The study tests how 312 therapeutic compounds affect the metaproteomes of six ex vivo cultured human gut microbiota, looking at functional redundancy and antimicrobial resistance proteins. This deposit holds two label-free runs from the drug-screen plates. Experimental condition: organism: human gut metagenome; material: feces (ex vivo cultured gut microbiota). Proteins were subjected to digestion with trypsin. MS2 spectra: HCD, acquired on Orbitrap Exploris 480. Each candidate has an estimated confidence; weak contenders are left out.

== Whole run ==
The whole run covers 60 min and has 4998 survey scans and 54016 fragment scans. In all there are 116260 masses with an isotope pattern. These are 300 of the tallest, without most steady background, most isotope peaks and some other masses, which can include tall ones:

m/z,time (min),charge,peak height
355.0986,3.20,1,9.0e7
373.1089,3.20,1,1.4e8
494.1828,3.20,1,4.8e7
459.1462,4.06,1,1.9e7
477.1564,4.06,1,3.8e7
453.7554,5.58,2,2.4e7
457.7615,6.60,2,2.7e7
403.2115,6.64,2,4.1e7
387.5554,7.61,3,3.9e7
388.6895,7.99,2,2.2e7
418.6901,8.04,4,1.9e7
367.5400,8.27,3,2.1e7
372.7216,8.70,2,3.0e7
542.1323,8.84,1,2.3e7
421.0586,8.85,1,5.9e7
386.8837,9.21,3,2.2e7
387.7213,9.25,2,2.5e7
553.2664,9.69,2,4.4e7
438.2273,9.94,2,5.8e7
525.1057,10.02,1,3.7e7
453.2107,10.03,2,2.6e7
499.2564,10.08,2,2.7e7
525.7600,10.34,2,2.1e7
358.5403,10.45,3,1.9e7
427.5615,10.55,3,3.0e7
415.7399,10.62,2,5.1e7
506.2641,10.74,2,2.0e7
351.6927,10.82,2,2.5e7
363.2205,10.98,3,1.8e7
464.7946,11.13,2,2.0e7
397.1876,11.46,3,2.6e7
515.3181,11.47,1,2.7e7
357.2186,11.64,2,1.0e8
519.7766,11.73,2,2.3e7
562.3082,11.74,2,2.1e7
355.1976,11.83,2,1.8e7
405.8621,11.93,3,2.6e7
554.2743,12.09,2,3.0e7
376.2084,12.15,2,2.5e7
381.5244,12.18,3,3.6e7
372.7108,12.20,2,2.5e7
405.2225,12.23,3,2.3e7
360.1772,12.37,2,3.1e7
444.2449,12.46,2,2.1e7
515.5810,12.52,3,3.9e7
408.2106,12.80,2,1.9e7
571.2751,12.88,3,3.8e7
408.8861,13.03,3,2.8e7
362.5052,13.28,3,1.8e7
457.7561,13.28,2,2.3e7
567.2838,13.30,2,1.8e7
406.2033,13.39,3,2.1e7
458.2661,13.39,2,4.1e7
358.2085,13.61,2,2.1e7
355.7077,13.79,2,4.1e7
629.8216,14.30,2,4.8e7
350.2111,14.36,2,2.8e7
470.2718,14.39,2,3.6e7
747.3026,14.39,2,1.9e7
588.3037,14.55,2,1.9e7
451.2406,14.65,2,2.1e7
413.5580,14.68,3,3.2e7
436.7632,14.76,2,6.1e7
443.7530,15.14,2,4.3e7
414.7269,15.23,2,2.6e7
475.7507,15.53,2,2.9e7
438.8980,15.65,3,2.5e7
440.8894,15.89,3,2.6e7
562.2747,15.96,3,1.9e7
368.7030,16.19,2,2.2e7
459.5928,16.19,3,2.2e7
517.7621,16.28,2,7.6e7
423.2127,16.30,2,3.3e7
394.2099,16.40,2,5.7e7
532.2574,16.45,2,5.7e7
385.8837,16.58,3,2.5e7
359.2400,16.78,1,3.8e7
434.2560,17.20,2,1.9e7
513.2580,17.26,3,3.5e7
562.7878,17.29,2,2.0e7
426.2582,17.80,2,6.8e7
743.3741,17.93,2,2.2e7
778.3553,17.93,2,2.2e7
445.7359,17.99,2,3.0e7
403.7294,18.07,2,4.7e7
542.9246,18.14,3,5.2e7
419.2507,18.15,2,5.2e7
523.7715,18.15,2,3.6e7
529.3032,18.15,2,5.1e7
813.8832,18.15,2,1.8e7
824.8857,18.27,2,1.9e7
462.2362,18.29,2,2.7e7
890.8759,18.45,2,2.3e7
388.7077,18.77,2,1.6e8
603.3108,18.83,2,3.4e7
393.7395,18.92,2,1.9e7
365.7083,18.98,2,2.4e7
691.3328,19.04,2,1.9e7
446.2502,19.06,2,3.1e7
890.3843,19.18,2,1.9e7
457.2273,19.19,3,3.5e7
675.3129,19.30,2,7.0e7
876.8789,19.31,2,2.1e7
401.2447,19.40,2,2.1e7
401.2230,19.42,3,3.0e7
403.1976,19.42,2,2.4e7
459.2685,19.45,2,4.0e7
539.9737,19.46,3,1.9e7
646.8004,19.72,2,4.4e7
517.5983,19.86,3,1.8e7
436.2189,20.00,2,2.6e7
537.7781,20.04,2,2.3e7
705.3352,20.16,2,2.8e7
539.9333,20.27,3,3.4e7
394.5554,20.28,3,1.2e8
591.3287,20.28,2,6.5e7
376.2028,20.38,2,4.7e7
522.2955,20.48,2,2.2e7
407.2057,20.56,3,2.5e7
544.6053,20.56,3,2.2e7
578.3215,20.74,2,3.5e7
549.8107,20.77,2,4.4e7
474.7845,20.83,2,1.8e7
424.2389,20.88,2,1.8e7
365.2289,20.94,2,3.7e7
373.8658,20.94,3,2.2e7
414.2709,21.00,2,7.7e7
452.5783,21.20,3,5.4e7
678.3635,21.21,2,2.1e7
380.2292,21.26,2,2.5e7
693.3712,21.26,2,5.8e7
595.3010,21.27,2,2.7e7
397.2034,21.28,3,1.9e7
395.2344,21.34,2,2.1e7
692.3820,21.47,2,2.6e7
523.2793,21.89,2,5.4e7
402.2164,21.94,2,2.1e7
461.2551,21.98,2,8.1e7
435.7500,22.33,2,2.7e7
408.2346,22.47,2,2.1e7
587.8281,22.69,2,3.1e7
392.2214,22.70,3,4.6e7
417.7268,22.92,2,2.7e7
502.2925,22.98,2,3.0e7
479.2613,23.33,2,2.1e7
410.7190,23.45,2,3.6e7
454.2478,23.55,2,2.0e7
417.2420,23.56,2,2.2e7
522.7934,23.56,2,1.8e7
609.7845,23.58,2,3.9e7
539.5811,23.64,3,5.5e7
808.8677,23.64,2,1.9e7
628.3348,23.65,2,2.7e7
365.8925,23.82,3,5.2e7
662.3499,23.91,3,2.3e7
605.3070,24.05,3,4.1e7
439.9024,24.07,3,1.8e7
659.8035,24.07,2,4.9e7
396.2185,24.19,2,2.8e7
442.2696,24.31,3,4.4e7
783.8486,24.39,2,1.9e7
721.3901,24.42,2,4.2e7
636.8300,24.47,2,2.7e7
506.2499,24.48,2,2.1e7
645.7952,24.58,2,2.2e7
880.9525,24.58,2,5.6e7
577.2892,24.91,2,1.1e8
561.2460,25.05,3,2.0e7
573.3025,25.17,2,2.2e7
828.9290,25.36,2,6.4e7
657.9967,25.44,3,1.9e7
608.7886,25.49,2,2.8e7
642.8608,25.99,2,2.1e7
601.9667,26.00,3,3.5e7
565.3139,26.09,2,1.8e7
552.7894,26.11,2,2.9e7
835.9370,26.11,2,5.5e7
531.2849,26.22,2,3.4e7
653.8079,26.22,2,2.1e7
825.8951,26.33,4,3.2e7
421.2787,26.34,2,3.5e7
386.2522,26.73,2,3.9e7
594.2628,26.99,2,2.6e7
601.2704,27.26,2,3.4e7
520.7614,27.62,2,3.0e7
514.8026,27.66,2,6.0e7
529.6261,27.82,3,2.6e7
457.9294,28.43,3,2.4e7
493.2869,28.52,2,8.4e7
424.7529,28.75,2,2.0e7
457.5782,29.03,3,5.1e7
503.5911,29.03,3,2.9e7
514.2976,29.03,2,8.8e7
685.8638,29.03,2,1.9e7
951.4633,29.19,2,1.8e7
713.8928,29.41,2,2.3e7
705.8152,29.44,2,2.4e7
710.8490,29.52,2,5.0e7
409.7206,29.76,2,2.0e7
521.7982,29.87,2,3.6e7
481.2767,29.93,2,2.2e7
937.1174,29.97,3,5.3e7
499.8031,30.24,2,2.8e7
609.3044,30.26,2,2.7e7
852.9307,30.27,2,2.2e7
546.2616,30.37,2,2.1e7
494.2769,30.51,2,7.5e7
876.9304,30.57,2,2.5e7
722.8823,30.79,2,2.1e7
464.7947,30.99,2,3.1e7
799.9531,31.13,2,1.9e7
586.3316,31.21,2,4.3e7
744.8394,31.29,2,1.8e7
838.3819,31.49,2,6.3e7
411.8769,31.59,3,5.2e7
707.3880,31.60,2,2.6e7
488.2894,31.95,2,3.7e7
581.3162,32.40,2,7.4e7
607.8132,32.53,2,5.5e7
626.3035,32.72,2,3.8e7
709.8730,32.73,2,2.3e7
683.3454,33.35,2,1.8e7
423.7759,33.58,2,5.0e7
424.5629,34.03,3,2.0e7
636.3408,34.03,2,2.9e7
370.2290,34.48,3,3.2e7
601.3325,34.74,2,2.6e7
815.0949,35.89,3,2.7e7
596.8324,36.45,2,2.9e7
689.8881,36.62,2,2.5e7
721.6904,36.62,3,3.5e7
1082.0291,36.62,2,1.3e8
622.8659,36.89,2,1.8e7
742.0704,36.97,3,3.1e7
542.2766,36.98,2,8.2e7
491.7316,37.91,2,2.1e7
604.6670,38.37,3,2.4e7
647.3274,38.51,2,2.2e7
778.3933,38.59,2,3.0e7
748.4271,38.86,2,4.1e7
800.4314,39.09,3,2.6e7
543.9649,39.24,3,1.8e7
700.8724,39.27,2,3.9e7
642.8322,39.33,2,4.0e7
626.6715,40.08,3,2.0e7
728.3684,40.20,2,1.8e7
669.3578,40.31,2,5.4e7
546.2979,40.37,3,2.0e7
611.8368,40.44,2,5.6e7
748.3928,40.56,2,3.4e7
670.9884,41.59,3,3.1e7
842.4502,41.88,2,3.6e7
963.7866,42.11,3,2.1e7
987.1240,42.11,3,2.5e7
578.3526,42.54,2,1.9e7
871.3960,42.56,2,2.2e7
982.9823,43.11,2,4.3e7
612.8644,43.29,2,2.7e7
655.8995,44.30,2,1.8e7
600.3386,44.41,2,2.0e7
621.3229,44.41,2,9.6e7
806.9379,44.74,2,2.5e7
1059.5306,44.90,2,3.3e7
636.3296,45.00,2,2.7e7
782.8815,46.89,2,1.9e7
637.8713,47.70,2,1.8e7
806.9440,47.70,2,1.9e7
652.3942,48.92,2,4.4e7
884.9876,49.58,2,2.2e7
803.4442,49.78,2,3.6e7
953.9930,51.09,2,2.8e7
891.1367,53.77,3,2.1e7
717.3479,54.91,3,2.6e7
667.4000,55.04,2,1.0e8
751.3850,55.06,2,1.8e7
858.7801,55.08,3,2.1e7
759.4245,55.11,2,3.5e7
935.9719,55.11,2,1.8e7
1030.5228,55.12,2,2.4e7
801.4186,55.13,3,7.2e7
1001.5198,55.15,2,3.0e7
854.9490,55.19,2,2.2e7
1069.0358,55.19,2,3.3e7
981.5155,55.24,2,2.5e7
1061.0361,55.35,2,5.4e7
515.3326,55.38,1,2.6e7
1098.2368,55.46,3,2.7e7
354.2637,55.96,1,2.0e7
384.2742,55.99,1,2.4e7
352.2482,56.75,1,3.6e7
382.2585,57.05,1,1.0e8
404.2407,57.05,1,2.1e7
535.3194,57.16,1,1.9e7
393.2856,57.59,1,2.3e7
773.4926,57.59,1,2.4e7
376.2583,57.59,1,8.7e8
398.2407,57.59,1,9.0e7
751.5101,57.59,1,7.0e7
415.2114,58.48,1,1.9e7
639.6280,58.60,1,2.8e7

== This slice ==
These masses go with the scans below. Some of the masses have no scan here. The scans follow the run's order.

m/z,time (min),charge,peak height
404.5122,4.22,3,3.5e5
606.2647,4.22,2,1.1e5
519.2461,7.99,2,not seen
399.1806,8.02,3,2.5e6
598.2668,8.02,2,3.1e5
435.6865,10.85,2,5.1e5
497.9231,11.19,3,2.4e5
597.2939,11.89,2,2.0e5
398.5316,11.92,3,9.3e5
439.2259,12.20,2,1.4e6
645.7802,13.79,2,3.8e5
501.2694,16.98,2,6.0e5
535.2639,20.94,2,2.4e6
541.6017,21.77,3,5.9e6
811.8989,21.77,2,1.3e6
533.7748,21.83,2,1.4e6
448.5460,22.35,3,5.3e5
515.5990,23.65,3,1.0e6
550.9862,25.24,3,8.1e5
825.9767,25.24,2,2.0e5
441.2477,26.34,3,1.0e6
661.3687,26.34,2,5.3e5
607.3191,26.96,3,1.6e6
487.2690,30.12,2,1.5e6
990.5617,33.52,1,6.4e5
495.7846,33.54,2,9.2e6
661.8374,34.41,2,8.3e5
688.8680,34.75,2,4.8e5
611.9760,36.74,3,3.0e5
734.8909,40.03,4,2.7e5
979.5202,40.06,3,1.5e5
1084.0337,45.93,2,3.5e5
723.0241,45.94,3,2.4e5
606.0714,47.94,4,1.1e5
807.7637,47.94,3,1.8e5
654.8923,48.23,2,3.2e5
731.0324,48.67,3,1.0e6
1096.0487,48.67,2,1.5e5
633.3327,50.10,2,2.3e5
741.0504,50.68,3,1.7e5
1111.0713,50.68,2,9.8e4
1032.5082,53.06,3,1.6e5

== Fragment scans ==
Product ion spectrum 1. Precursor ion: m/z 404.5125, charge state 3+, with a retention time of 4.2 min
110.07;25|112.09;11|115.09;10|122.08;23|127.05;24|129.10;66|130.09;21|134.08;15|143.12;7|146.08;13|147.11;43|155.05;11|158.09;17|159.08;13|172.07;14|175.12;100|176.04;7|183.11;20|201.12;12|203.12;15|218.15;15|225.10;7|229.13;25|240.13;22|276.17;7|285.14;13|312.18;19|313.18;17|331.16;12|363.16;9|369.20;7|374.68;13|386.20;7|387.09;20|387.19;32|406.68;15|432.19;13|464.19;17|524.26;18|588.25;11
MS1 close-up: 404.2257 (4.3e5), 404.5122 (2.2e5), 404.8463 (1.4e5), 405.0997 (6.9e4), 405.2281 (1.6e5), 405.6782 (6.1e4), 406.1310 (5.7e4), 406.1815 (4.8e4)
Fragment matches:
m/z 175.12: y(1)
m/z 312.18: y(2)
m/z 588.25: y(4)
m/z 363.16: y(5)^2
m/z 406.68: y(6)^2
m/z 464.19: y(7)^2
m/z 172.07: b(2)
m/z 158.09: y(1)-NH3
m/z 524.26: y(4)-CH4SO
m/z 331.16: y(5)-CH4SO^2
m/z 374.68: y(6)-CH4SO^2
m/z 432.19: y(7)-CH4SO^2
m/z 155.05: b(2)-NH3
m/z 110.07: immonium H
m/z 112.09: immonium R-NH3
Rank 1: GNIDSHEM(+15.99)HR
Chance of being right: 0.99
Runners-up: none in contention

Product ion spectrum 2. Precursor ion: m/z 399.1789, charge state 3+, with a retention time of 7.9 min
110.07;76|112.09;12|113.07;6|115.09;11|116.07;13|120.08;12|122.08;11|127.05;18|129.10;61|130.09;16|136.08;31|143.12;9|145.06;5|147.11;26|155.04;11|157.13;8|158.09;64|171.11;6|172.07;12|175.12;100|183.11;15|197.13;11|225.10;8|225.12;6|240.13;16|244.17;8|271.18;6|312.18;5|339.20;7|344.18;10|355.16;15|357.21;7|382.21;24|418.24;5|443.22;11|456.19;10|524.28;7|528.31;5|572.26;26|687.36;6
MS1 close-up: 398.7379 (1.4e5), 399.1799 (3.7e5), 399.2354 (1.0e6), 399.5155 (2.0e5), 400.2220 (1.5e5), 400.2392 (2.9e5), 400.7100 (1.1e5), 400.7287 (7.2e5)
Relative to scan 1, this peptide measures about 16.00 Da lighter. The peaks in common include that scan's b(2), y(1) and y(2). Shifted by that mass, divided by the ion's charge: scan 1's y(4) to 572.26, y(5)^2 to 355.16, y(7)^2 to 456.19.
Fragment matches:
m/z 175.12: y(1)
m/z 312.18: y(2)
m/z 443.22: y(3)
m/z 572.26: y(4)
m/z 355.16: y(5)^2
m/z 456.19: y(7)^2
m/z 172.07: b(2)
m/z 158.09: y(1)-NH3
m/z 155.04: b(2)-NH3
m/z 225.10: internal SH
m/z 110.07: immonium H
m/z 112.09: immonium R-NH3
Rank 1: GNIDSHEMHR
Chance of being right: 0.99
Runners-up: none in contention

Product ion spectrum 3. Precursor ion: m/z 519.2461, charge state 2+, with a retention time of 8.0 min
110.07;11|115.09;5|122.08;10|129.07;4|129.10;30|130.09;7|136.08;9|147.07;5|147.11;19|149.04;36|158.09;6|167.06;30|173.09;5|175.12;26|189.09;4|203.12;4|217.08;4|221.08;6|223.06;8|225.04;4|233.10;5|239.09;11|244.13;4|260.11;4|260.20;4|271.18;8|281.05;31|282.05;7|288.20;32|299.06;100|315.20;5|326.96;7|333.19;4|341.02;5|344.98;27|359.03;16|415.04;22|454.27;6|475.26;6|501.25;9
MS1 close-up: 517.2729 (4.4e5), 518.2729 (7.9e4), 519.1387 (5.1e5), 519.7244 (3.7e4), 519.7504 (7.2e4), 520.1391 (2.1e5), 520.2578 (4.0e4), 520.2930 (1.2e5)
Fragment matches: none
Rank 1: no confident match

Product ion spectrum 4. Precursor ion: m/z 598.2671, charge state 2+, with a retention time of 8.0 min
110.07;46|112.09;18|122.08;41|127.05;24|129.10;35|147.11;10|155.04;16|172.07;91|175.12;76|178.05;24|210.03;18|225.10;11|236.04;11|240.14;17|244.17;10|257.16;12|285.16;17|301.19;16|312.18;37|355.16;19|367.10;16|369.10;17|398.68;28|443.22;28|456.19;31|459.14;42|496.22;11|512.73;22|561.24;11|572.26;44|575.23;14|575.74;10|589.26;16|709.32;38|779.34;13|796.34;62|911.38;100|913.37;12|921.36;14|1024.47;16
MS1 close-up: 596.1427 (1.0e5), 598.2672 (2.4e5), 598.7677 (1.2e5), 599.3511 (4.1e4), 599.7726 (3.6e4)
The same neutral mass as scan 2, in a different charge state and at about the same time. The peaks in common include scan 2's b(2), y(1), y(2), y(3), y(4), y(5)^2 and y(7)^2.
Fragment matches:
m/z 175.12: y(1)
m/z 312.18: y(2)
m/z 443.22: y(3)
m/z 572.26: y(4)
m/z 709.32: y(5)
m/z 355.16: y(5)^2
m/z 796.34: y(6)
m/z 398.68: y(6)^2
m/z 911.38: y(7)
m/z 456.19: y(7)^2
m/z 1024.47: y(8)
m/z 512.73: y(8)^2
m/z 172.07: b(2)
m/z 285.16: b(3)
m/z 561.24: y(9)-NH3^2
m/z 155.04: b(2)-NH3
m/z 257.16: a(3)
m/z 589.26: prec-H2O^2
m/z 225.10: internal SH
m/z 110.07: immonium H
m/z 112.09: immonium R-NH3
Rank 1: GNIDSHEMHR
Chance of being right: 0.99
Runners-up: none in contention

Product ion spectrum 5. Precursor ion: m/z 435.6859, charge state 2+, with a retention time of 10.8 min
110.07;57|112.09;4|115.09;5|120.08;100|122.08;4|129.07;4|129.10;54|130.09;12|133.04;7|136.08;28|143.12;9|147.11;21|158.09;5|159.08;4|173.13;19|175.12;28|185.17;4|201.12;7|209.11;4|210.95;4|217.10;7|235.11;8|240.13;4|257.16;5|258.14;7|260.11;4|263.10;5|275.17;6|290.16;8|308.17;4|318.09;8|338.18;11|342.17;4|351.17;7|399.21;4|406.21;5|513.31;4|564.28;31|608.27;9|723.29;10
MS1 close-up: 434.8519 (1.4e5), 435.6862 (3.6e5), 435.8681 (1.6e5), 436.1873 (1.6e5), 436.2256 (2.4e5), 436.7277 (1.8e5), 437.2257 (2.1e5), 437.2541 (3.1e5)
Fragment matches:
m/z 147.11: y(1)
m/z 275.17: y(2)
m/z 406.21: y(3)
m/z 608.27: y(5)
m/z 723.29: y(6)
m/z 263.10: b(2)
m/z 129.10: y(1)-H2O
m/z 130.09: y(1)-NH3
m/z 257.16: y(2)-H2O
m/z 258.14: y(2)-NH3
m/z 235.11: a(2)
m/z 318.09: internal DSD
m/z 120.08: immonium F
Rank 1: FDSDMQK
Chance of being right: 0.99
Runners-up: none in contention

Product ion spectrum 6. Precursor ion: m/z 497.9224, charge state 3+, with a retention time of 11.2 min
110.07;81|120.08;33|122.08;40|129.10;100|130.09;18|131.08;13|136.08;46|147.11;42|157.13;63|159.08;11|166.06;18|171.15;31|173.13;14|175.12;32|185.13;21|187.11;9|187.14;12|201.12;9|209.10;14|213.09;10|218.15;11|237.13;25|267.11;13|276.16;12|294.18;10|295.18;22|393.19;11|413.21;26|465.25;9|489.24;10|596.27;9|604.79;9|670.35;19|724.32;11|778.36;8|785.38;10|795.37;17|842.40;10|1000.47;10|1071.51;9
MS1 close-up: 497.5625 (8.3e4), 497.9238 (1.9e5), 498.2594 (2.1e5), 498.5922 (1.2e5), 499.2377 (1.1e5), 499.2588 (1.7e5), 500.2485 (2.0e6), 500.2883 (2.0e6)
Fragment matches:
m/z 147.11: y(1)
m/z 413.21: y(3)
m/z 670.35: y(6)
m/z 785.38: y(7)
m/z 393.19: y(7)^2
m/z 842.40: y(8)
m/z 1000.47: y(10)
m/z 1071.51: y(11)
m/z 604.79: y(12)^2
m/z 185.13: b(2)
m/z 129.10: y(1)-H2O
m/z 130.09: y(1)-NH3
m/z 596.27: y(12)-NH3^2
m/z 157.13: a(2)
m/z 110.07: immonium H
Rank 1: AIVHAGTGN(+0.98)GSIHEK
Chance of being right: 0.99
Runners-up: none in contention

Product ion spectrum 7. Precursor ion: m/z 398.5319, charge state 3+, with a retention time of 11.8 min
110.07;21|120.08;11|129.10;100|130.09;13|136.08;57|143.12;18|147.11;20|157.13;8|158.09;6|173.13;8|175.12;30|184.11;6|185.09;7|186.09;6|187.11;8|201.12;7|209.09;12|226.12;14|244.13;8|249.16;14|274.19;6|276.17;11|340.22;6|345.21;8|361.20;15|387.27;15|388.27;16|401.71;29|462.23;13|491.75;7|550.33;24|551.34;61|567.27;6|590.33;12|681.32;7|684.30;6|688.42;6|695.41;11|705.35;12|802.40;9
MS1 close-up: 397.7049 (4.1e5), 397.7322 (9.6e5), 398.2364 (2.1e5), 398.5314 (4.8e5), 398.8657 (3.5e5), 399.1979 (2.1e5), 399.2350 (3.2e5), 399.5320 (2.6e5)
Fragment matches:
m/z 175.12: y(1)
m/z 276.17: y(2)
m/z 462.23: y(4)
m/z 590.33: y(5)
m/z 705.35: y(6)
m/z 802.40: y(7)
m/z 401.71: y(7)^2
m/z 158.09: y(1)-NH3
m/z 249.16: a(2)
m/z 136.08: immonium Y
Rank 1: LYDPDKGETR
Chance of being right: 0.99
Runners-up: none in contention

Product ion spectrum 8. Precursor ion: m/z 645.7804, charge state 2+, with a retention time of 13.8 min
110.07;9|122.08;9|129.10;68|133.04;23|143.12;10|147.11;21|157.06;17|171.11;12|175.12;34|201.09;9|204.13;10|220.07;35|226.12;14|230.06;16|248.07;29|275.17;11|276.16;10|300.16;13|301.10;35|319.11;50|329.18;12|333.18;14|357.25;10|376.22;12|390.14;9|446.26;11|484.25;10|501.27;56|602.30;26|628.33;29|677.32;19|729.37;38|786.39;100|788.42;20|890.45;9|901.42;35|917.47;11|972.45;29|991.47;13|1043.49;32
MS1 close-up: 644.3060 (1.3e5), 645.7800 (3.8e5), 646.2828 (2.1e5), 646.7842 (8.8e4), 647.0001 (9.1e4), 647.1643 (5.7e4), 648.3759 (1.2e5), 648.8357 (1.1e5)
Fragment matches:
m/z 175.12: y(1)
m/z 276.16: y(2)
m/z 501.27: y(4)
m/z 729.37: y(6)
m/z 786.39: y(7)
m/z 901.42: y(8)
m/z 972.45: y(9)
m/z 1043.49: y(10)
m/z 248.07: b(2)
m/z 319.11: b(3)
m/z 390.14: b(4)
m/z 484.25: y(4)-NH3
m/z 230.06: b(2)-H2O
m/z 301.10: b(3)-H2O
m/z 133.04: a(1)
m/z 220.07: a(2)
m/z 226.12: internal PQ
Rank 1: C(+57.02)SAADGPMPQTR
Chance of being right: 0.99
Runners-up: none in contention

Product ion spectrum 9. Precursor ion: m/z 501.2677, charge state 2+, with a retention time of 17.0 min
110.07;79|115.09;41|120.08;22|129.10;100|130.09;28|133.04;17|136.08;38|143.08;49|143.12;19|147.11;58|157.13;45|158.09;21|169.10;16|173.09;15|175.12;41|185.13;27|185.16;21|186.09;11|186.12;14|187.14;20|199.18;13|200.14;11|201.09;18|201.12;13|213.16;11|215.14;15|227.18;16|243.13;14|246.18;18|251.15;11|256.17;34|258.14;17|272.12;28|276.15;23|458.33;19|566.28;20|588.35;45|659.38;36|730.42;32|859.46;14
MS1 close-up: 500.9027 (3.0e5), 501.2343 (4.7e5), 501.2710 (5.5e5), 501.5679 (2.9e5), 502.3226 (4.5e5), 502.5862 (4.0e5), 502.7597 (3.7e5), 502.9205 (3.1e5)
Fragment matches:
m/z 175.12: y(1)
m/z 588.35: y(6)
m/z 659.38: y(7)
m/z 730.42: y(8)
m/z 859.46: y(9)
m/z 143.08: b(2)
m/z 272.12: b(3)
m/z 158.09: y(1)-NH3
m/z 115.09: a(2)
Rank 1: AAEAAGSVLGR
Chance of being right: 0.90
Runners-up: none in contention

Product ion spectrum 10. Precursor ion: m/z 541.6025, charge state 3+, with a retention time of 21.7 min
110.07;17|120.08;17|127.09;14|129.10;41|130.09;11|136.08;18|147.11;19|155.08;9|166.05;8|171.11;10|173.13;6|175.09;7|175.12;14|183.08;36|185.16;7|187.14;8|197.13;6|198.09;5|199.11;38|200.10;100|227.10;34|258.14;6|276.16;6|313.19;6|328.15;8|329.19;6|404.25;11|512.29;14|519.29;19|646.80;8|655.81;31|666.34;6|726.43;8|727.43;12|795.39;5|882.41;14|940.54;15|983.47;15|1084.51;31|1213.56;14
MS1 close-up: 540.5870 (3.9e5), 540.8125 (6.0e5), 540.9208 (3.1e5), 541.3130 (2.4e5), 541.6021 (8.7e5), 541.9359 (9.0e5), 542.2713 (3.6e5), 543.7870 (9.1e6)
Fragment matches:
m/z 147.11: y(1)
m/z 276.16: y(2)
m/z 404.25: y(3)
m/z 666.34: y(5)
m/z 795.39: y(6)
m/z 882.41: y(7)
m/z 983.47: y(8)
m/z 1084.51: y(9)
m/z 1213.56: y(10)
m/z 655.81: y(11)^2
m/z 200.10: b(2)
m/z 313.19: b(3)
m/z 129.10: y(1)-H2O
m/z 130.09: y(1)-NH3
m/z 258.14: y(2)-H2O
m/z 646.80: y(11)-H2O^2
m/z 183.08: b(2)-NH3
m/z 199.11: internal PE-CO
m/z 227.10: internal PE
m/z 328.15: internal PET
m/z 120.08: immonium F
Rank 1: AQIPETTSEFDKEK
Chance of being right: 0.99
Runners-up: none in contention

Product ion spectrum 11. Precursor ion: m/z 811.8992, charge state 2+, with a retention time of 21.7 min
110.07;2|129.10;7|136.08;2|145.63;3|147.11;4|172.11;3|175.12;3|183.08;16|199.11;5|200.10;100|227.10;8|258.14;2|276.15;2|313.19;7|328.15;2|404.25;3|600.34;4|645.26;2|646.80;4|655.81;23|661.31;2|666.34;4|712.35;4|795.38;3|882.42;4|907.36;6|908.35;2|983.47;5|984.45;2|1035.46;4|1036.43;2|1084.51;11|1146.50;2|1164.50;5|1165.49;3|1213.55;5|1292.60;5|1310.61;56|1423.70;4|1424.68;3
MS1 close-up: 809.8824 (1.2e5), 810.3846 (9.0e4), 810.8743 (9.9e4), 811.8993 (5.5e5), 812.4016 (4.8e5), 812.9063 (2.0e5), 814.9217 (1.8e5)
The same neutral mass as scan 10, at another charge and at about the same time. The peaks in common include scan 10's y(3), y(5), y(6), y(7), y(8), y(9), y(10) and y(11)^2.
Fragment matches:
m/z 147.11: y(1)
m/z 276.15: y(2)
m/z 404.25: y(3)
m/z 666.34: y(5)
m/z 795.38: y(6)
m/z 882.42: y(7)
m/z 983.47: y(8)
m/z 1084.51: y(9)
m/z 1213.55: y(10)
m/z 1310.61: y(11)
m/z 655.81: y(11)^2
m/z 1423.70: y(12)
m/z 712.35: y(12)^2
m/z 200.10: b(2)
m/z 313.19: b(3)
m/z 129.10: y(1)-H2O
m/z 258.14: y(2)-H2O
m/z 1292.60: y(11)-H2O
m/z 646.80: y(11)-H2O^2
m/z 183.08: b(2)-NH3
m/z 172.11: a(2)
m/z 199.11: internal PE-CO
m/z 227.10: internal PE
m/z 328.15: internal PET
Rank 1: AQIPETTSEFDKEK
Chance of being right: 0.99
Runners-up: none in contention

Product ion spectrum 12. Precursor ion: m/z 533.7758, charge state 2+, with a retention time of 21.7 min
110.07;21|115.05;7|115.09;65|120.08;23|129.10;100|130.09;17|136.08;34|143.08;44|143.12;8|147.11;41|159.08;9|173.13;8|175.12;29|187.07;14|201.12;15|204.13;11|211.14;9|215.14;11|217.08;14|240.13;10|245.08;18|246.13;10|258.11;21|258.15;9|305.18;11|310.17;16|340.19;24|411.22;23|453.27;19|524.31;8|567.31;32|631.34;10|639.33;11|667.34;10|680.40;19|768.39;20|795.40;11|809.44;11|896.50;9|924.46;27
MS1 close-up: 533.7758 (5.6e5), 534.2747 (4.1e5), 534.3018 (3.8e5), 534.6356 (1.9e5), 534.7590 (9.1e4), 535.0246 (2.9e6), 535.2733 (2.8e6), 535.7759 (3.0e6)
Fragment matches:
m/z 147.11: y(1)
m/z 310.17: y(2)
m/z 411.22: y(3)
m/z 567.31: y(5)
m/z 680.40: y(6)
m/z 809.44: y(7)
m/z 924.46: y(8)
m/z 143.08: b(2)
m/z 258.11: b(3)
m/z 129.10: y(1)-H2O
m/z 130.09: y(1)-NH3
m/z 115.09: a(2)
m/z 159.08: internal AD-CO
m/z 173.13: internal VT-CO
m/z 187.07: internal AD
m/z 201.12: internal VT
m/z 217.08: internal DE-CO
m/z 240.13: internal GVT-H2O
m/z 245.08: internal DE
m/z 258.15: internal GVT
m/z 136.08: immonium Y
Rank 1: AADELGVTYK
Chance of being right: 0.99
Runners-up: none in contention

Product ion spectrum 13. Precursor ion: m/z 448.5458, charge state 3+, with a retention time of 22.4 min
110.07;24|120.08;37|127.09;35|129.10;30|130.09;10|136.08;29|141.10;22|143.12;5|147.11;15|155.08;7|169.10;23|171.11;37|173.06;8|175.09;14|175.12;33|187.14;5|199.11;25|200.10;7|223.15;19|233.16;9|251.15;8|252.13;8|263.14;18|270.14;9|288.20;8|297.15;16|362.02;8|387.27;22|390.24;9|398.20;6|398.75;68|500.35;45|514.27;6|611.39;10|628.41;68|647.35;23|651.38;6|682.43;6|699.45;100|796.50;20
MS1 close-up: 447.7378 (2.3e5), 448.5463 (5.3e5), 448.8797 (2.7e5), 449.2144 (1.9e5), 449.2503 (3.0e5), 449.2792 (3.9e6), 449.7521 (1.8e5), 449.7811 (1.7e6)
Fragment matches:
m/z 147.11: y(1)
m/z 129.10: y(1)-H2O
m/z 130.09: y(1)-NH3
m/z 175.09: a(2)
m/z 110.07: immonium H
m/z 120.08: immonium F
Rank 1: AMFLEHEAHMK
Chance of being right: 0.60
Runners-up: none in contention

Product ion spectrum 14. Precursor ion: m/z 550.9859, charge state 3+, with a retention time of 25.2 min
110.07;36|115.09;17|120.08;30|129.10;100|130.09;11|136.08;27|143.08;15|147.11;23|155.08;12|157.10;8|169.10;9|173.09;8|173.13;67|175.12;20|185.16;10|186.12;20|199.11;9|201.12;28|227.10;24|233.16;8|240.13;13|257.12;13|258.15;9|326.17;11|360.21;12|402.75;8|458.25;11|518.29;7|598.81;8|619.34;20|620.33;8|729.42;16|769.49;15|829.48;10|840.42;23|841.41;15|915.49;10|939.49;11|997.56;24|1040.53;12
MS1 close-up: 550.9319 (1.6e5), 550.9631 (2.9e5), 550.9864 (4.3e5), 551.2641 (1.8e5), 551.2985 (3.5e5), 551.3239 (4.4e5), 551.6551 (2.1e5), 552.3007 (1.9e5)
Fragment matches:
m/z 147.11: y(1)
m/z 518.29: y(6)
m/z 619.34: y(7)
m/z 829.48: y(9)
m/z 997.56: y(11)
m/z 201.12: b(2)
m/z 129.10: y(1)-H2O
m/z 130.09: y(1)-NH3
m/z 173.13: a(2)
m/z 326.17: internal PEV
Rank 1: SLPEVKPAPITAAAGTK
Chance of being right: 0.90
Runners-up: none in contention

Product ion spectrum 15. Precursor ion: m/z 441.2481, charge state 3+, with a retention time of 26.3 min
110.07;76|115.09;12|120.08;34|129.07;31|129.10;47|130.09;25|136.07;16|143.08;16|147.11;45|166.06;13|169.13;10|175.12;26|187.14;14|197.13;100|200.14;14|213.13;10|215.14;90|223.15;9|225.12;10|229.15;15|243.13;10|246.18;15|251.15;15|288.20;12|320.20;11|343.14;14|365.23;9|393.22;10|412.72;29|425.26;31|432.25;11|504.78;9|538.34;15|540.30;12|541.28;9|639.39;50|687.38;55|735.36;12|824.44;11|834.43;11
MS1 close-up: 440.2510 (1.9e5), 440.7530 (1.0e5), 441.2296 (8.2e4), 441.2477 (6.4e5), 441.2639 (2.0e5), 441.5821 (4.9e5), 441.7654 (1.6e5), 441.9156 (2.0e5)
Fragment matches:
m/z 147.11: y(1)
m/z 246.18: y(2)
m/z 687.38: y(6)
m/z 824.44: y(7)
m/z 412.72: y(7)^2
m/z 504.78: y(9)^2
m/z 540.30: y(10)^2
m/z 243.13: b(2)
m/z 129.10: y(1)-H2O
m/z 130.09: y(1)-NH3
m/z 229.15: y(2)-NH3
m/z 225.12: b(2)-H2O
m/z 215.14: a(2)
m/z 115.09: internal AA-CO
m/z 143.08: internal AA
m/z 223.15: internal IH-CO
m/z 251.15: internal IH
m/z 343.14: internal PNM
m/z 393.22: internal AAIH
m/z 541.28: internal PNMVV
m/z 110.07: immonium H
Rank 1: EIAAIHPNMVVK
Chance of being right: 0.99
Runners-up: none in contention

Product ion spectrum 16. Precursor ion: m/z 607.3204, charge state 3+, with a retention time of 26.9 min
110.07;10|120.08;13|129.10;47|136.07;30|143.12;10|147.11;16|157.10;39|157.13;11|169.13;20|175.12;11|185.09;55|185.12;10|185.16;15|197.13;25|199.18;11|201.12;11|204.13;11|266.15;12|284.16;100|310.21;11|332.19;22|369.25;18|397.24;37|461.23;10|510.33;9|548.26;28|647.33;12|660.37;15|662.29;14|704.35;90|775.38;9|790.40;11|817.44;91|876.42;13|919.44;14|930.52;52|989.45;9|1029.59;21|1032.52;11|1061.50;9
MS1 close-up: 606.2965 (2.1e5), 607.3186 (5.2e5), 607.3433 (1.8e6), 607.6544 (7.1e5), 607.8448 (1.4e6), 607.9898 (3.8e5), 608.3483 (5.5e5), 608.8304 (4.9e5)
Fragment matches:
m/z 147.11: y(1)
m/z 662.29: y(6)
m/z 775.38: y(7)
m/z 876.42: y(8)
m/z 1061.50: y(10)
m/z 660.37: b(6)
m/z 129.10: y(1)-H2O
m/z 284.16: b(3)-NH3
m/z 136.07: immonium Y
Rank 1: TKAPVYVGQTLDEAAEK
Chance of being right: 0.90
Runners-up: none in contention
Probably co-isolated: SPVILGVSEGAGK (2+), giving b(2) 185.09, y(2) 204.13, y(4) 332.19, b(4) 397.24, y(5) 461.23, b(5) 510.33, y(6) 548.26, y(7) 647.33, y(8) 704.35, y(9) 817.44, y(10) 930.52, y(11) 1029.59

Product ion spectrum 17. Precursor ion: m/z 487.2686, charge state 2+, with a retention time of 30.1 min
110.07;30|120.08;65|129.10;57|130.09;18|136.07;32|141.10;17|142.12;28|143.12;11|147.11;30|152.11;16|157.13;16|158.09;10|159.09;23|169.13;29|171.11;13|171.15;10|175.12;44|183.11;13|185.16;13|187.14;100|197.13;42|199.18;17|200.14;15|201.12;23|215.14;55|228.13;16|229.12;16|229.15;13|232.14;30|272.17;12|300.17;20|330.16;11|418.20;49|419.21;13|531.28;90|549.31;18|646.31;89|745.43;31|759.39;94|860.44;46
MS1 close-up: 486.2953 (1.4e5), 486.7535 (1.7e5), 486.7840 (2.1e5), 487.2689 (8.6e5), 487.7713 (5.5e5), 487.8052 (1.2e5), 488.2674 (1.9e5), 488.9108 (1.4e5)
Fragment matches:
m/z 175.12: y(1)
m/z 232.14: y(2)
m/z 418.20: y(4)
m/z 531.28: y(5)
m/z 646.31: y(6)
m/z 759.39: y(7)
m/z 860.44: y(8)
m/z 215.14: b(2)
m/z 158.09: y(1)-NH3
m/z 197.13: b(2)-H2O
m/z 187.14: a(2)
m/z 143.12: internal LG-CO
m/z 171.11: internal LG
m/z 201.12: internal LD-CO
m/z 229.12: internal LD
m/z 330.16: internal TLD
Rank 1: LTLDLGEGR
Chance of being right: 0.99
Runners-up: none in contention

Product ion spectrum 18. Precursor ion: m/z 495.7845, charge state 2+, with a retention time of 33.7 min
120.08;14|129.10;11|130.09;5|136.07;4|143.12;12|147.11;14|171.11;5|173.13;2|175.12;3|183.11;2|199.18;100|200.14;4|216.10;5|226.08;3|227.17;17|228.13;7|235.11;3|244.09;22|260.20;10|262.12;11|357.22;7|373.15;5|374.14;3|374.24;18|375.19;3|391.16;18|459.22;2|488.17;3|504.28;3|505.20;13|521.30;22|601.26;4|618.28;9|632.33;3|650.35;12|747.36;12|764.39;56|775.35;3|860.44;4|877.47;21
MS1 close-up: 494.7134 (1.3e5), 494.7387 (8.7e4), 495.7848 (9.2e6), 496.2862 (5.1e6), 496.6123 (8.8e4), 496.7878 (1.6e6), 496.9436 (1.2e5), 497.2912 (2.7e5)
Fragment matches:
m/z 147.11: y(1)
m/z 260.20: y(2)
m/z 374.24: y(3)
m/z 521.30: y(4)
m/z 650.35: y(5)
m/z 764.39: y(6)
m/z 877.47: y(7)
m/z 227.17: b(2)
m/z 129.10: y(1)-H2O
m/z 130.09: y(1)-NH3
m/z 504.28: y(4)-NH3
m/z 632.33: y(5)-H2O
m/z 747.36: y(6)-NH3
m/z 860.44: y(7)-NH3
m/z 199.18: a(2)
m/z 200.14: internal LN-CO
m/z 216.10: internal NE-CO
m/z 226.08: internal NE-H2O
m/z 228.13: internal LN
m/z 244.09: internal NE
m/z 262.12: internal FN
m/z 373.15: internal NEF-H2O
m/z 391.16: internal NEF
m/z 505.20: internal NEFN
m/z 120.08: immonium F
Rank 1: LLNEFNLK
Chance of being right: 0.99
Runners-up: none in contention

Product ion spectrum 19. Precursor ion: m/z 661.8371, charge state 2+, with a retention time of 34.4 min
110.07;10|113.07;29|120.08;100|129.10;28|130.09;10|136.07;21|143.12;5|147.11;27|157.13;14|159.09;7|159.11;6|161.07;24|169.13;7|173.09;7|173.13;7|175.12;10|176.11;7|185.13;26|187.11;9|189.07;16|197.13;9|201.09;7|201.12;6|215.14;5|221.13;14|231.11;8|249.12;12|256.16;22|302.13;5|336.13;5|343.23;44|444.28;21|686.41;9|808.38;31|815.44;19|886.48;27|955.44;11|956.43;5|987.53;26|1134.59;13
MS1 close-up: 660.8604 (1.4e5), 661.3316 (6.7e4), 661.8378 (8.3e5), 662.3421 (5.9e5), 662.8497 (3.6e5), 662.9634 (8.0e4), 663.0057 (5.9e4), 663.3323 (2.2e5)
Fragment matches:
m/z 147.11: y(1)
m/z 343.23: y(3)
m/z 444.28: y(4)
m/z 686.41: y(6)
m/z 815.44: y(7)
m/z 886.48: y(8)
m/z 987.53: y(9)
m/z 1134.59: y(10)
m/z 189.07: b(2)
m/z 336.13: b(3)
m/z 129.10: y(1)-H2O
m/z 130.09: y(1)-NH3
m/z 161.07: a(2)
m/z 169.13: internal PV-CO
m/z 173.09: internal TA
m/z 197.13: internal PV
m/z 201.09: internal AE
m/z 215.14: internal IT
m/z 221.13: internal FT-CO
m/z 231.11: internal FT-H2O
m/z 249.12: internal FT
m/z 302.13: internal TAE
m/z 120.08: immonium F
Rank 1: GMFTAEEITPVK
Chance of being right: 0.99
Runners-up: none in contention

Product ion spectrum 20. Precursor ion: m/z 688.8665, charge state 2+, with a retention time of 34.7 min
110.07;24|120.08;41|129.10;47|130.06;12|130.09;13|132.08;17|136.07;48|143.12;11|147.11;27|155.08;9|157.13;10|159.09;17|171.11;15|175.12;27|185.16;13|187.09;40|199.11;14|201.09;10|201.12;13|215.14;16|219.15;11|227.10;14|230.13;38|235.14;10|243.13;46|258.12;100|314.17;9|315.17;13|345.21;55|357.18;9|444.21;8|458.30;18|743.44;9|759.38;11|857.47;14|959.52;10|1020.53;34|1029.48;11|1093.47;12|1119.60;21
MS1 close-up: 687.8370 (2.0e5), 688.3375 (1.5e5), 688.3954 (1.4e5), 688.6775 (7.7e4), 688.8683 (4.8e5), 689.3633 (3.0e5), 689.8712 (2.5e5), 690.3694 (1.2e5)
Fragment matches:
m/z 147.11: y(1)
m/z 345.21: y(3)
m/z 458.30: y(4)
m/z 857.47: y(8)
m/z 1020.53: y(9)
m/z 1119.60: y(10)
m/z 258.12: b(2)
m/z 129.10: y(1)-H2O
m/z 130.09: y(1)-NH3
m/z 230.13: a(2)
m/z 171.11: internal PT-CO
m/z 199.11: internal PT
m/z 136.07: immonium Y
m/z 159.09: immonium W
Rank 1: AWVYNGEVLPTK
Chance of being right: 0.99
Runners-up: none in contention

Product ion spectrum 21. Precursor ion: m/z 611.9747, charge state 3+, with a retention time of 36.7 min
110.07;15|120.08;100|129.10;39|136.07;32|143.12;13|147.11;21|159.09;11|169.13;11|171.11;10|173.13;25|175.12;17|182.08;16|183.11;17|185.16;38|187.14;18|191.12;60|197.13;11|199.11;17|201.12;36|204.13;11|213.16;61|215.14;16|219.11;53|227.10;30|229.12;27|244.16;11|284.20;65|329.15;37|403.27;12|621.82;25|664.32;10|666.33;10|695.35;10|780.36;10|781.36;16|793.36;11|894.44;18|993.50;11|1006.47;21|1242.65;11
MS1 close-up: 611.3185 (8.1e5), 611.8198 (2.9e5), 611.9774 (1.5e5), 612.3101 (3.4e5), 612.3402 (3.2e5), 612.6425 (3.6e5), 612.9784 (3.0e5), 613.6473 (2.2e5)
Fragment matches:
m/z 147.11: y(1)
m/z 244.16: y(2)
m/z 1242.65: y(11)
m/z 621.82: y(11)^2
m/z 695.35: y(12)^2
m/z 219.11: b(2)
m/z 129.10: y(1)-H2O
m/z 191.12: a(2)
m/z 120.08: immonium F
m/z 136.07: immonium Y
Rank 1: FAPEFPGEGELRPYPK
Chance of being right: 0.75
Runners-up: none in contention

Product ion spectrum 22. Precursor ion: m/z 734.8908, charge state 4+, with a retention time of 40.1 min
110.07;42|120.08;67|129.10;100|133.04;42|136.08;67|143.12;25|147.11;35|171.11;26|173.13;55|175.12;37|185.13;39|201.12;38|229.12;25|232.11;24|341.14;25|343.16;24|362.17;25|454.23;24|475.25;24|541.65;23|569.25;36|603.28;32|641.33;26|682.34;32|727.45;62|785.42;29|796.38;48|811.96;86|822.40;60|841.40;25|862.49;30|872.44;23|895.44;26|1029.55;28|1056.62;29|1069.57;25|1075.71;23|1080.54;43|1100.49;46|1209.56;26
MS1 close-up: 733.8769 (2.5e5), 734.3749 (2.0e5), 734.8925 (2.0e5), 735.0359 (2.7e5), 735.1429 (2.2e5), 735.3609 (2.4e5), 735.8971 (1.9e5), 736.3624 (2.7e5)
Fragment matches:
m/z 175.12: y(1)
m/z 727.45: y(7)
m/z 1056.62: y(10)
m/z 811.96: y(15)^2
m/z 541.65: y(15)^3
m/z 862.49: y(16)^2
m/z 641.33: b(5)
m/z 841.40: b(7)
m/z 1100.49: b(10)
m/z 341.14: internal PQD
m/z 454.23: internal PQDL
Rank 1: ERLNQAESDGLTPQDLINSKPISAAIR
Chance of being right: 0.90
Runners-up: none in contention

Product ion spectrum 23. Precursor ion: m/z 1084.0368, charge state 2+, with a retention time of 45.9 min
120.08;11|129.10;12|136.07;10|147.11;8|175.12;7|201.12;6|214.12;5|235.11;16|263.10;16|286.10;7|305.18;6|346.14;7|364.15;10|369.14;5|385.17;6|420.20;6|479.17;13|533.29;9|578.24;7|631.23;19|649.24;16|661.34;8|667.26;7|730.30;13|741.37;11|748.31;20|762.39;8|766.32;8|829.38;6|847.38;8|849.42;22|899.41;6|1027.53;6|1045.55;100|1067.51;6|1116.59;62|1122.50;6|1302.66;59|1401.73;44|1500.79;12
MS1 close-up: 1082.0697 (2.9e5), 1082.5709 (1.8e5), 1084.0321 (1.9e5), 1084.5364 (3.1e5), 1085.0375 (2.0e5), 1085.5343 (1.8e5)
Fragment matches:
m/z 147.11: y(1)
m/z 305.18: y(3)
m/z 420.20: y(4)
m/z 533.29: y(5)
m/z 661.34: y(6)
m/z 762.39: y(7)
m/z 849.42: y(8)
m/z 1045.55: y(10)
m/z 1116.59: y(11)
m/z 1302.66: y(12)
m/z 1401.73: y(13)
m/z 1500.79: y(14)
m/z 263.10: b(2)
m/z 364.15: b(3)
m/z 479.17: b(4)
m/z 667.26: b(6)
m/z 766.32: b(7)
m/z 1122.50: b(10)
m/z 129.10: y(1)-H2O
m/z 201.12: y(2)-NH3
m/z 1027.53: y(10)-H2O
m/z 346.14: b(3)-H2O
m/z 649.24: b(6)-H2O
m/z 748.31: b(7)-H2O
m/z 847.38: b(8)-H2O
m/z 235.11: a(2)
m/z 120.08: immonium F
Rank 1: DFTDSTVVWAPVSTQLDSAK
Chance of being right: 0.99
Runners-up: none in contention

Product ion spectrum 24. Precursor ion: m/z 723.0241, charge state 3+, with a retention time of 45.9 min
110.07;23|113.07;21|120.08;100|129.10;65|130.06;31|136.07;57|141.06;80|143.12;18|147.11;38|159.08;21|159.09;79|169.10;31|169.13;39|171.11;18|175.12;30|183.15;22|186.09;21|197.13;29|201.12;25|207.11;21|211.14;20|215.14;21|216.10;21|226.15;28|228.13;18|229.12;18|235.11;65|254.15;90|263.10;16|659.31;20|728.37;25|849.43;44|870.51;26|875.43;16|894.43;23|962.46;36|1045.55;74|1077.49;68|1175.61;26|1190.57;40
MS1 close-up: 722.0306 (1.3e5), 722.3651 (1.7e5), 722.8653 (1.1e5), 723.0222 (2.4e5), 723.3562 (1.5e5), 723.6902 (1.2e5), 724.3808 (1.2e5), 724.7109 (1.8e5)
Same neutral mass as scan 23, in a different charge state and at about the same time. Shared peaks include scan 23's b(2), y(1), y(8) and y(10).
Fragment matches:
m/z 147.11: y(1)
m/z 849.43: y(8)
m/z 1045.55: y(10)
m/z 263.10: b(2)
m/z 129.10: y(1)-H2O
m/z 201.12: y(2)-NH3
m/z 235.11: a(2)
m/z 120.08: immonium F
m/z 159.09: immonium W
Rank 1: DFTDSTVVWAPVSTQLDSAK
Chance of being right: 0.60
Runners-up: none in contention

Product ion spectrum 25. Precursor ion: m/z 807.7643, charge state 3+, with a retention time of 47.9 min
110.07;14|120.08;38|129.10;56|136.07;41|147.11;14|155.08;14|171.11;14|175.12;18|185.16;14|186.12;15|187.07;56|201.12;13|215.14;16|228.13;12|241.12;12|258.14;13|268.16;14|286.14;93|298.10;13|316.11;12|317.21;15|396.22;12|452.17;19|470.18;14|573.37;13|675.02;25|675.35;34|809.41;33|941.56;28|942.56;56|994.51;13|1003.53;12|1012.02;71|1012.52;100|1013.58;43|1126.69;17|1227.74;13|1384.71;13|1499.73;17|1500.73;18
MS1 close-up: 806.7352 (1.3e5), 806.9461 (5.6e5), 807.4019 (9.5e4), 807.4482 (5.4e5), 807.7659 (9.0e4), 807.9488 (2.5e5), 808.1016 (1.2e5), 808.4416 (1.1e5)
Fragment matches:
m/z 175.12: y(1)
m/z 573.37: y(5)
m/z 1384.71: y(11)
m/z 1499.73: y(12)
m/z 1012.02: y(17)^2
m/z 187.07: b(2)
m/z 286.14: b(3)
m/z 258.14: a(3)
m/z 268.16: internal IPG
m/z 396.22: internal PGLQ
m/z 120.08: immonium F
m/z 136.07: immonium Y
m/z 1012.52: y(17)^2 isotope
m/z 1500.73: y(12) isotope
Rank 1: DAVIPGLQKDYEEDFKTALLR
Chance of being right: 0.45
Runners-up: DAVIPGIQKDYEEDFKTALLR (confidence 0.45)

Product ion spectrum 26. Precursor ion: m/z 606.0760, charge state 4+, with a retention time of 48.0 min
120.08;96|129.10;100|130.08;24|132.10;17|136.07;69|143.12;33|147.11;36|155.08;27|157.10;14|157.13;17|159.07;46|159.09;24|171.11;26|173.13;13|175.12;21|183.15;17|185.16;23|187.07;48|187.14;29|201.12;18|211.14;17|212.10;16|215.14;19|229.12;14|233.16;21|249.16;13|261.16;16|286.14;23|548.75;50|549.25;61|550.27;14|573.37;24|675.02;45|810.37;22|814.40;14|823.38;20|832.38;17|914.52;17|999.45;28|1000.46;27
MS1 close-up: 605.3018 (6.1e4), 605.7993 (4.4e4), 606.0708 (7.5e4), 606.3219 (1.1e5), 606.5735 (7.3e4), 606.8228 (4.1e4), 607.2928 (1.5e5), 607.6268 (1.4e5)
Fragment matches:
m/z 175.12: y(1)
m/z 573.37: y(5)
m/z 675.02: y(17)^3
m/z 187.07: b(2)
m/z 286.14: b(3)
m/z 159.07: a(2)
m/z 120.08: immonium F
m/z 136.07: immonium Y
Rank 1: DAVIPGLQKDYEEDFKTALLR
Chance of being right: 0.45
Runners-up: DAVIPGIQKDYEEDFKTALLR (confidence 0.45)

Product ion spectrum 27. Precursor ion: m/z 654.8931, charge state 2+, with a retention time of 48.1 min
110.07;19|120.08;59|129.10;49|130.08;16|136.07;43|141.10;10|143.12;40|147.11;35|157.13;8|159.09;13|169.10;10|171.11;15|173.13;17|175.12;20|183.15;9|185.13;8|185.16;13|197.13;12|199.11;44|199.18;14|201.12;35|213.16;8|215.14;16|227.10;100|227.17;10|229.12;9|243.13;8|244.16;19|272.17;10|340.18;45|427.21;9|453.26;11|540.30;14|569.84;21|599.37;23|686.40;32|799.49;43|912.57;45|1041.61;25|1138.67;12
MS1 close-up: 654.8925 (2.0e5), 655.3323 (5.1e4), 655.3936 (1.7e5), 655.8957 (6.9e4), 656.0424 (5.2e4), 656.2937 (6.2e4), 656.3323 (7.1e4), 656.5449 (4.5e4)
Fragment matches:
m/z 147.11: y(1)
m/z 599.37: y(5)
m/z 686.40: y(6)
m/z 799.49: y(7)
m/z 912.57: y(8)
m/z 1041.61: y(9)
m/z 1138.67: y(10)
m/z 569.84: y(10)^2
m/z 171.11: b(2)
m/z 129.10: y(1)-H2O
m/z 130.08: y(1)-NH3
m/z 143.12: a(2)
m/z 340.18: internal IPE
m/z 427.21: internal LSPE
m/z 540.30: internal PEILS
Rank 1: GIPEILSPELLK
Chance of being right: 0.99
Runners-up: none in contention

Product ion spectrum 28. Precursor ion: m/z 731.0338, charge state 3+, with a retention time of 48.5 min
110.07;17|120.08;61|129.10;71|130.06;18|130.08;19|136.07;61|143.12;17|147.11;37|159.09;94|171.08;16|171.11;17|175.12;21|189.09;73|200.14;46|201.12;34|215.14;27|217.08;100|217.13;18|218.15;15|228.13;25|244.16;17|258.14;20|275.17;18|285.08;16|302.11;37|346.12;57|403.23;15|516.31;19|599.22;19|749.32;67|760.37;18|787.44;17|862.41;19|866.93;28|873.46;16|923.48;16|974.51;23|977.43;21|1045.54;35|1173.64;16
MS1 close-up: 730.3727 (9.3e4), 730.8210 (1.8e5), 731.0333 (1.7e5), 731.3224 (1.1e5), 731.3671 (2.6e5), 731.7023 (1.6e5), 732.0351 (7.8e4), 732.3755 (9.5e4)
Fragment matches:
m/z 147.11: y(1)
m/z 218.15: y(2)
m/z 403.23: y(4)
m/z 516.31: y(5)
m/z 760.37: y(7)
m/z 873.46: y(8)
m/z 974.51: y(9)
m/z 1045.54: y(10)
m/z 1173.64: y(11)
m/z 866.93: y(16)^2
m/z 923.48: y(17)^2
m/z 217.08: b(2)
m/z 346.12: b(3)
m/z 129.10: y(1)-H2O
m/z 130.08: y(1)-NH3
m/z 200.14: y(2)-H2O
m/z 201.12: y(2)-NH3
m/z 189.09: a(2)
m/z 143.12: internal IG-CO
m/z 171.11: internal IG
m/z 215.14: internal TL
m/z 258.14: internal EK
Rank 1: SEEIGMELEKATLEDLGQAK
Chance of being right: 0.99
Runners-up: none in contention

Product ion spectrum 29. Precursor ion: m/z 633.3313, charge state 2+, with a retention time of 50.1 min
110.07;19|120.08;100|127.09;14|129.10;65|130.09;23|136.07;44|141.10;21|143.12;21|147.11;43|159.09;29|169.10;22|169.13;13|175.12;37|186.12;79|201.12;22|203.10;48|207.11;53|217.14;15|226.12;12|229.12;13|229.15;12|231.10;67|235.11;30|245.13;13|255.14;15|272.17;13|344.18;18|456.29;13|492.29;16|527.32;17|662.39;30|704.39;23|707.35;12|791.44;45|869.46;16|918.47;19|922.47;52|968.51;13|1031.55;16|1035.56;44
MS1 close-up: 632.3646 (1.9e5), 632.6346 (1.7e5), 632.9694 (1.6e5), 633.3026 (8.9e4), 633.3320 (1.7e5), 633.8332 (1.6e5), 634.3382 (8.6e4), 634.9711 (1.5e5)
Fragment matches:
m/z 175.12: y(1)
m/z 492.29: y(4)
m/z 662.39: y(6)
m/z 791.44: y(7)
m/z 922.47: y(8)
m/z 1035.56: y(9)
m/z 231.10: b(2)
m/z 344.18: b(3)
m/z 203.10: a(2)
m/z 120.08: immonium F
Rank 1: TELMEGIFGLR
Chance of being right: 0.99
Runners-up: none in contention

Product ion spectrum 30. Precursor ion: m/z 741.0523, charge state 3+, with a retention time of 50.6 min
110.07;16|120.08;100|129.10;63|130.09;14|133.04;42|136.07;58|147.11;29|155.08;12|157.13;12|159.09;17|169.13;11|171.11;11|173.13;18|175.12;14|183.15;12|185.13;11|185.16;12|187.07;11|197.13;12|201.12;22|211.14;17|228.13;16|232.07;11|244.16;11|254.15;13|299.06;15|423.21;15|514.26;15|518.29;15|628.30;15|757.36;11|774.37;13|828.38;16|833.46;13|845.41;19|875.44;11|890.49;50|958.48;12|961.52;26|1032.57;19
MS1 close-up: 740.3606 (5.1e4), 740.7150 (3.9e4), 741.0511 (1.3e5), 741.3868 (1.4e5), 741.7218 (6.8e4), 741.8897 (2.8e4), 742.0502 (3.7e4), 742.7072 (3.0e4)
Fragment matches:
m/z 147.11: y(1)
m/z 518.29: y(5)
m/z 833.46: y(8)
m/z 890.49: y(9)
m/z 961.52: y(10)
m/z 1032.57: y(11)
m/z 774.37: b(7)
m/z 845.41: b(8)
m/z 958.48: b(9)
m/z 129.10: y(1)-H2O
m/z 130.09: y(1)-NH3
m/z 628.30: b(6)-NH3
m/z 757.36: b(7)-NH3
m/z 828.38: b(8)-NH3
m/z 157.13: internal AI-CO
m/z 171.11: internal LG
m/z 173.13: internal TV-CO
m/z 185.13: internal AI
m/z 201.12: internal TV
m/z 228.13: internal NL
m/z 232.07: internal C(+57.02)A
m/z 120.08: immonium F
m/z 133.04: immonium C(cam)
Rank 1: QAFANLEAIC(+57.02)AAAGTTLGNTVK
Chance of being right: 0.90
Runners-up: none in contention

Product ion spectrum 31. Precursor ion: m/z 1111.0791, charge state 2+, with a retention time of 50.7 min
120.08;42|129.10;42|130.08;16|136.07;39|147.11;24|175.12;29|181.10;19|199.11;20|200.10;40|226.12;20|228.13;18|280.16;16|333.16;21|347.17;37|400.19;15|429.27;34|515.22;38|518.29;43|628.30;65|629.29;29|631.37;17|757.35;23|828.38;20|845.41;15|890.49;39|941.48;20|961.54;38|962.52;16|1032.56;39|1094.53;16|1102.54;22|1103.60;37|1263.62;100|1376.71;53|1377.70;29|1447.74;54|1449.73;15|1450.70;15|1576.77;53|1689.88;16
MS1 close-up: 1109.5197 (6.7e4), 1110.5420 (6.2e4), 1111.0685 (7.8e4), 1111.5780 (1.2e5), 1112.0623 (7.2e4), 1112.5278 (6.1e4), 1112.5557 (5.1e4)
The same neutral mass as scan 30, in a different charge state and at about the same time. Recurring here: scan 30's b(8), y(1), y(5), y(9), y(10) and y(11).
Fragment matches:
m/z 147.11: y(1)
m/z 518.29: y(5)
m/z 631.37: y(6)
m/z 890.49: y(9)
m/z 961.54: y(10)
m/z 1032.56: y(11)
m/z 1103.60: y(12)
m/z 1263.62: y(13)
m/z 1376.71: y(14)
m/z 1447.74: y(15)
m/z 1576.77: y(16)
m/z 1689.88: y(17)
m/z 200.10: b(2)
m/z 347.17: b(3)
m/z 845.41: b(8)
m/z 129.10: y(1)-H2O
m/z 130.08: y(1)-NH3
m/z 400.19: b(4)-H2O
m/z 515.22: b(5)-NH3
m/z 628.30: b(6)-NH3
m/z 757.35: b(7)-NH3
m/z 828.38: b(8)-NH3
m/z 941.48: b(9)-NH3
m/z 1102.54: prec-NH3^2
m/z 228.13: internal NL
m/z 333.16: internal FAN
m/z 120.08: immonium F
Rank 1: QAFANLEAIC(+57.02)AAAGTTLGNTVK
Chance of being right: 0.90
Runners-up: none in contention

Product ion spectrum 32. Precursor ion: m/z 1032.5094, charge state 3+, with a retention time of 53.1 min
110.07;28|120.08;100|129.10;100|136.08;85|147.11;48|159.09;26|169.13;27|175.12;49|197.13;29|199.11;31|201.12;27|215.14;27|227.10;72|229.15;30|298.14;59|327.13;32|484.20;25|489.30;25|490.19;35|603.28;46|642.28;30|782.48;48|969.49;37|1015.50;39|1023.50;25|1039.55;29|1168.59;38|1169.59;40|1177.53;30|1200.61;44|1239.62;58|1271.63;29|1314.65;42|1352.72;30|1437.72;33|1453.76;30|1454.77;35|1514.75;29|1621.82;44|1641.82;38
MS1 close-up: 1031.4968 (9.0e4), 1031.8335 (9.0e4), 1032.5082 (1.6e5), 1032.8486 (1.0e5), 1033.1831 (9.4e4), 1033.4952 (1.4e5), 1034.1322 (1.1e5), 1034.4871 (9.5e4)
Fragment matches:
m/z 147.11: y(1)
m/z 489.30: y(5)
m/z 1039.55: y(10)
m/z 1168.59: y(11)
m/z 1239.62: y(12)
m/z 1352.72: y(13)
m/z 1453.76: y(14)
m/z 1641.82: y(16)
m/z 484.20: b(5)
m/z 129.10: y(1)-H2O
m/z 201.12: y(2)-NH3
m/z 298.14: internal PEA
m/z 110.07: immonium H
m/z 1169.59: y(11) isotope
m/z 1454.77: y(14) isotope
Rank 1: ADPEAGTLSVIDN(+0.98)GIGMTLAEANDHLGTIAK
Chance of being right: 0.85
Runners-up: none in contention

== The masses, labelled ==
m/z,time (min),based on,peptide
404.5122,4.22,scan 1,GNIDSHEM(+15.99)HR
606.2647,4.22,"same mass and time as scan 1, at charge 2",GNIDSHEM(+15.99)HR
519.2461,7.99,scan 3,unknown
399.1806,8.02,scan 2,GNIDSHEMHR
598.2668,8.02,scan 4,GNIDSHEMHR
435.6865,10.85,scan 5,FDSDMQK
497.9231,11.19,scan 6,AIVHAGTGN(+0.98)GSIHEK
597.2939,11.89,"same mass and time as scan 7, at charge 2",LYDPDKGETR
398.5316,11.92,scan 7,LYDPDKGETR
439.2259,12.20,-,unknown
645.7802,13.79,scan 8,C(+57.02)SAADGPMPQTR
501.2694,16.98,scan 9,AAEAAGSVLGR
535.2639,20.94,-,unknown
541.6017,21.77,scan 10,AQIPETTSEFDKEK
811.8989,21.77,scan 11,AQIPETTSEFDKEK
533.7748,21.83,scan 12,AADELGVTYK
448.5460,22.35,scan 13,AMFLEHEAHMK (uncertain)
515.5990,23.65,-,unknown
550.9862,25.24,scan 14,SLPEVKPAPITAAAGTK
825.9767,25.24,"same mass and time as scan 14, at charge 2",SLPEVKPAPITAAAGTK
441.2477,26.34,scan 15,EIAAIHPNMVVK
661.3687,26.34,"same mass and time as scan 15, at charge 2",EIAAIHPNMVVK
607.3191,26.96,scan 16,TKAPVYVGQTLDEAAEK
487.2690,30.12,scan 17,LTLDLGEGR
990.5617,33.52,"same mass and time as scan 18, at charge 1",LLNEFNLK
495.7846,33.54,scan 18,LLNEFNLK
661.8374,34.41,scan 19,GMFTAEEITPVK
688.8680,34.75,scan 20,AWVYNGEVLPTK
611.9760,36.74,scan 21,FAPEFPGEGELRPYPK (uncertain)
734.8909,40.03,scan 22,ERLNQAESDGLTPQDLINSKPISAAIR
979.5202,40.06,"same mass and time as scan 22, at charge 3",ERLNQAESDGLTPQDLINSKPISAAIR
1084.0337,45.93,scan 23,DFTDSTVVWAPVSTQLDSAK
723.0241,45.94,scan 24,DFTDSTVVWAPVSTQLDSAK (uncertain)
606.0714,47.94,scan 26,DAVIPGLQKDYEEDFKTALLR (I or L uncertain)
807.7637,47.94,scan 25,DAVIPGLQKDYEEDFKTALLR (I or L uncertain)
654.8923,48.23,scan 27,GIPEILSPELLK
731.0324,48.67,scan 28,SEEIGMELEKATLEDLGQAK
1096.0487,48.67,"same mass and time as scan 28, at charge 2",SEEIGMELEKATLEDLGQAK
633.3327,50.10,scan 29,TELMEGIFGLR
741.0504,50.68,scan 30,QAFANLEAIC(+57.02)AAAGTTLGNTVK
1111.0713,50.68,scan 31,QAFANLEAIC(+57.02)AAAGTTLGNTVK
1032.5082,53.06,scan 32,ADPEAGTLSVIDN(+0.98)GIGMTLAEANDHLGTIAK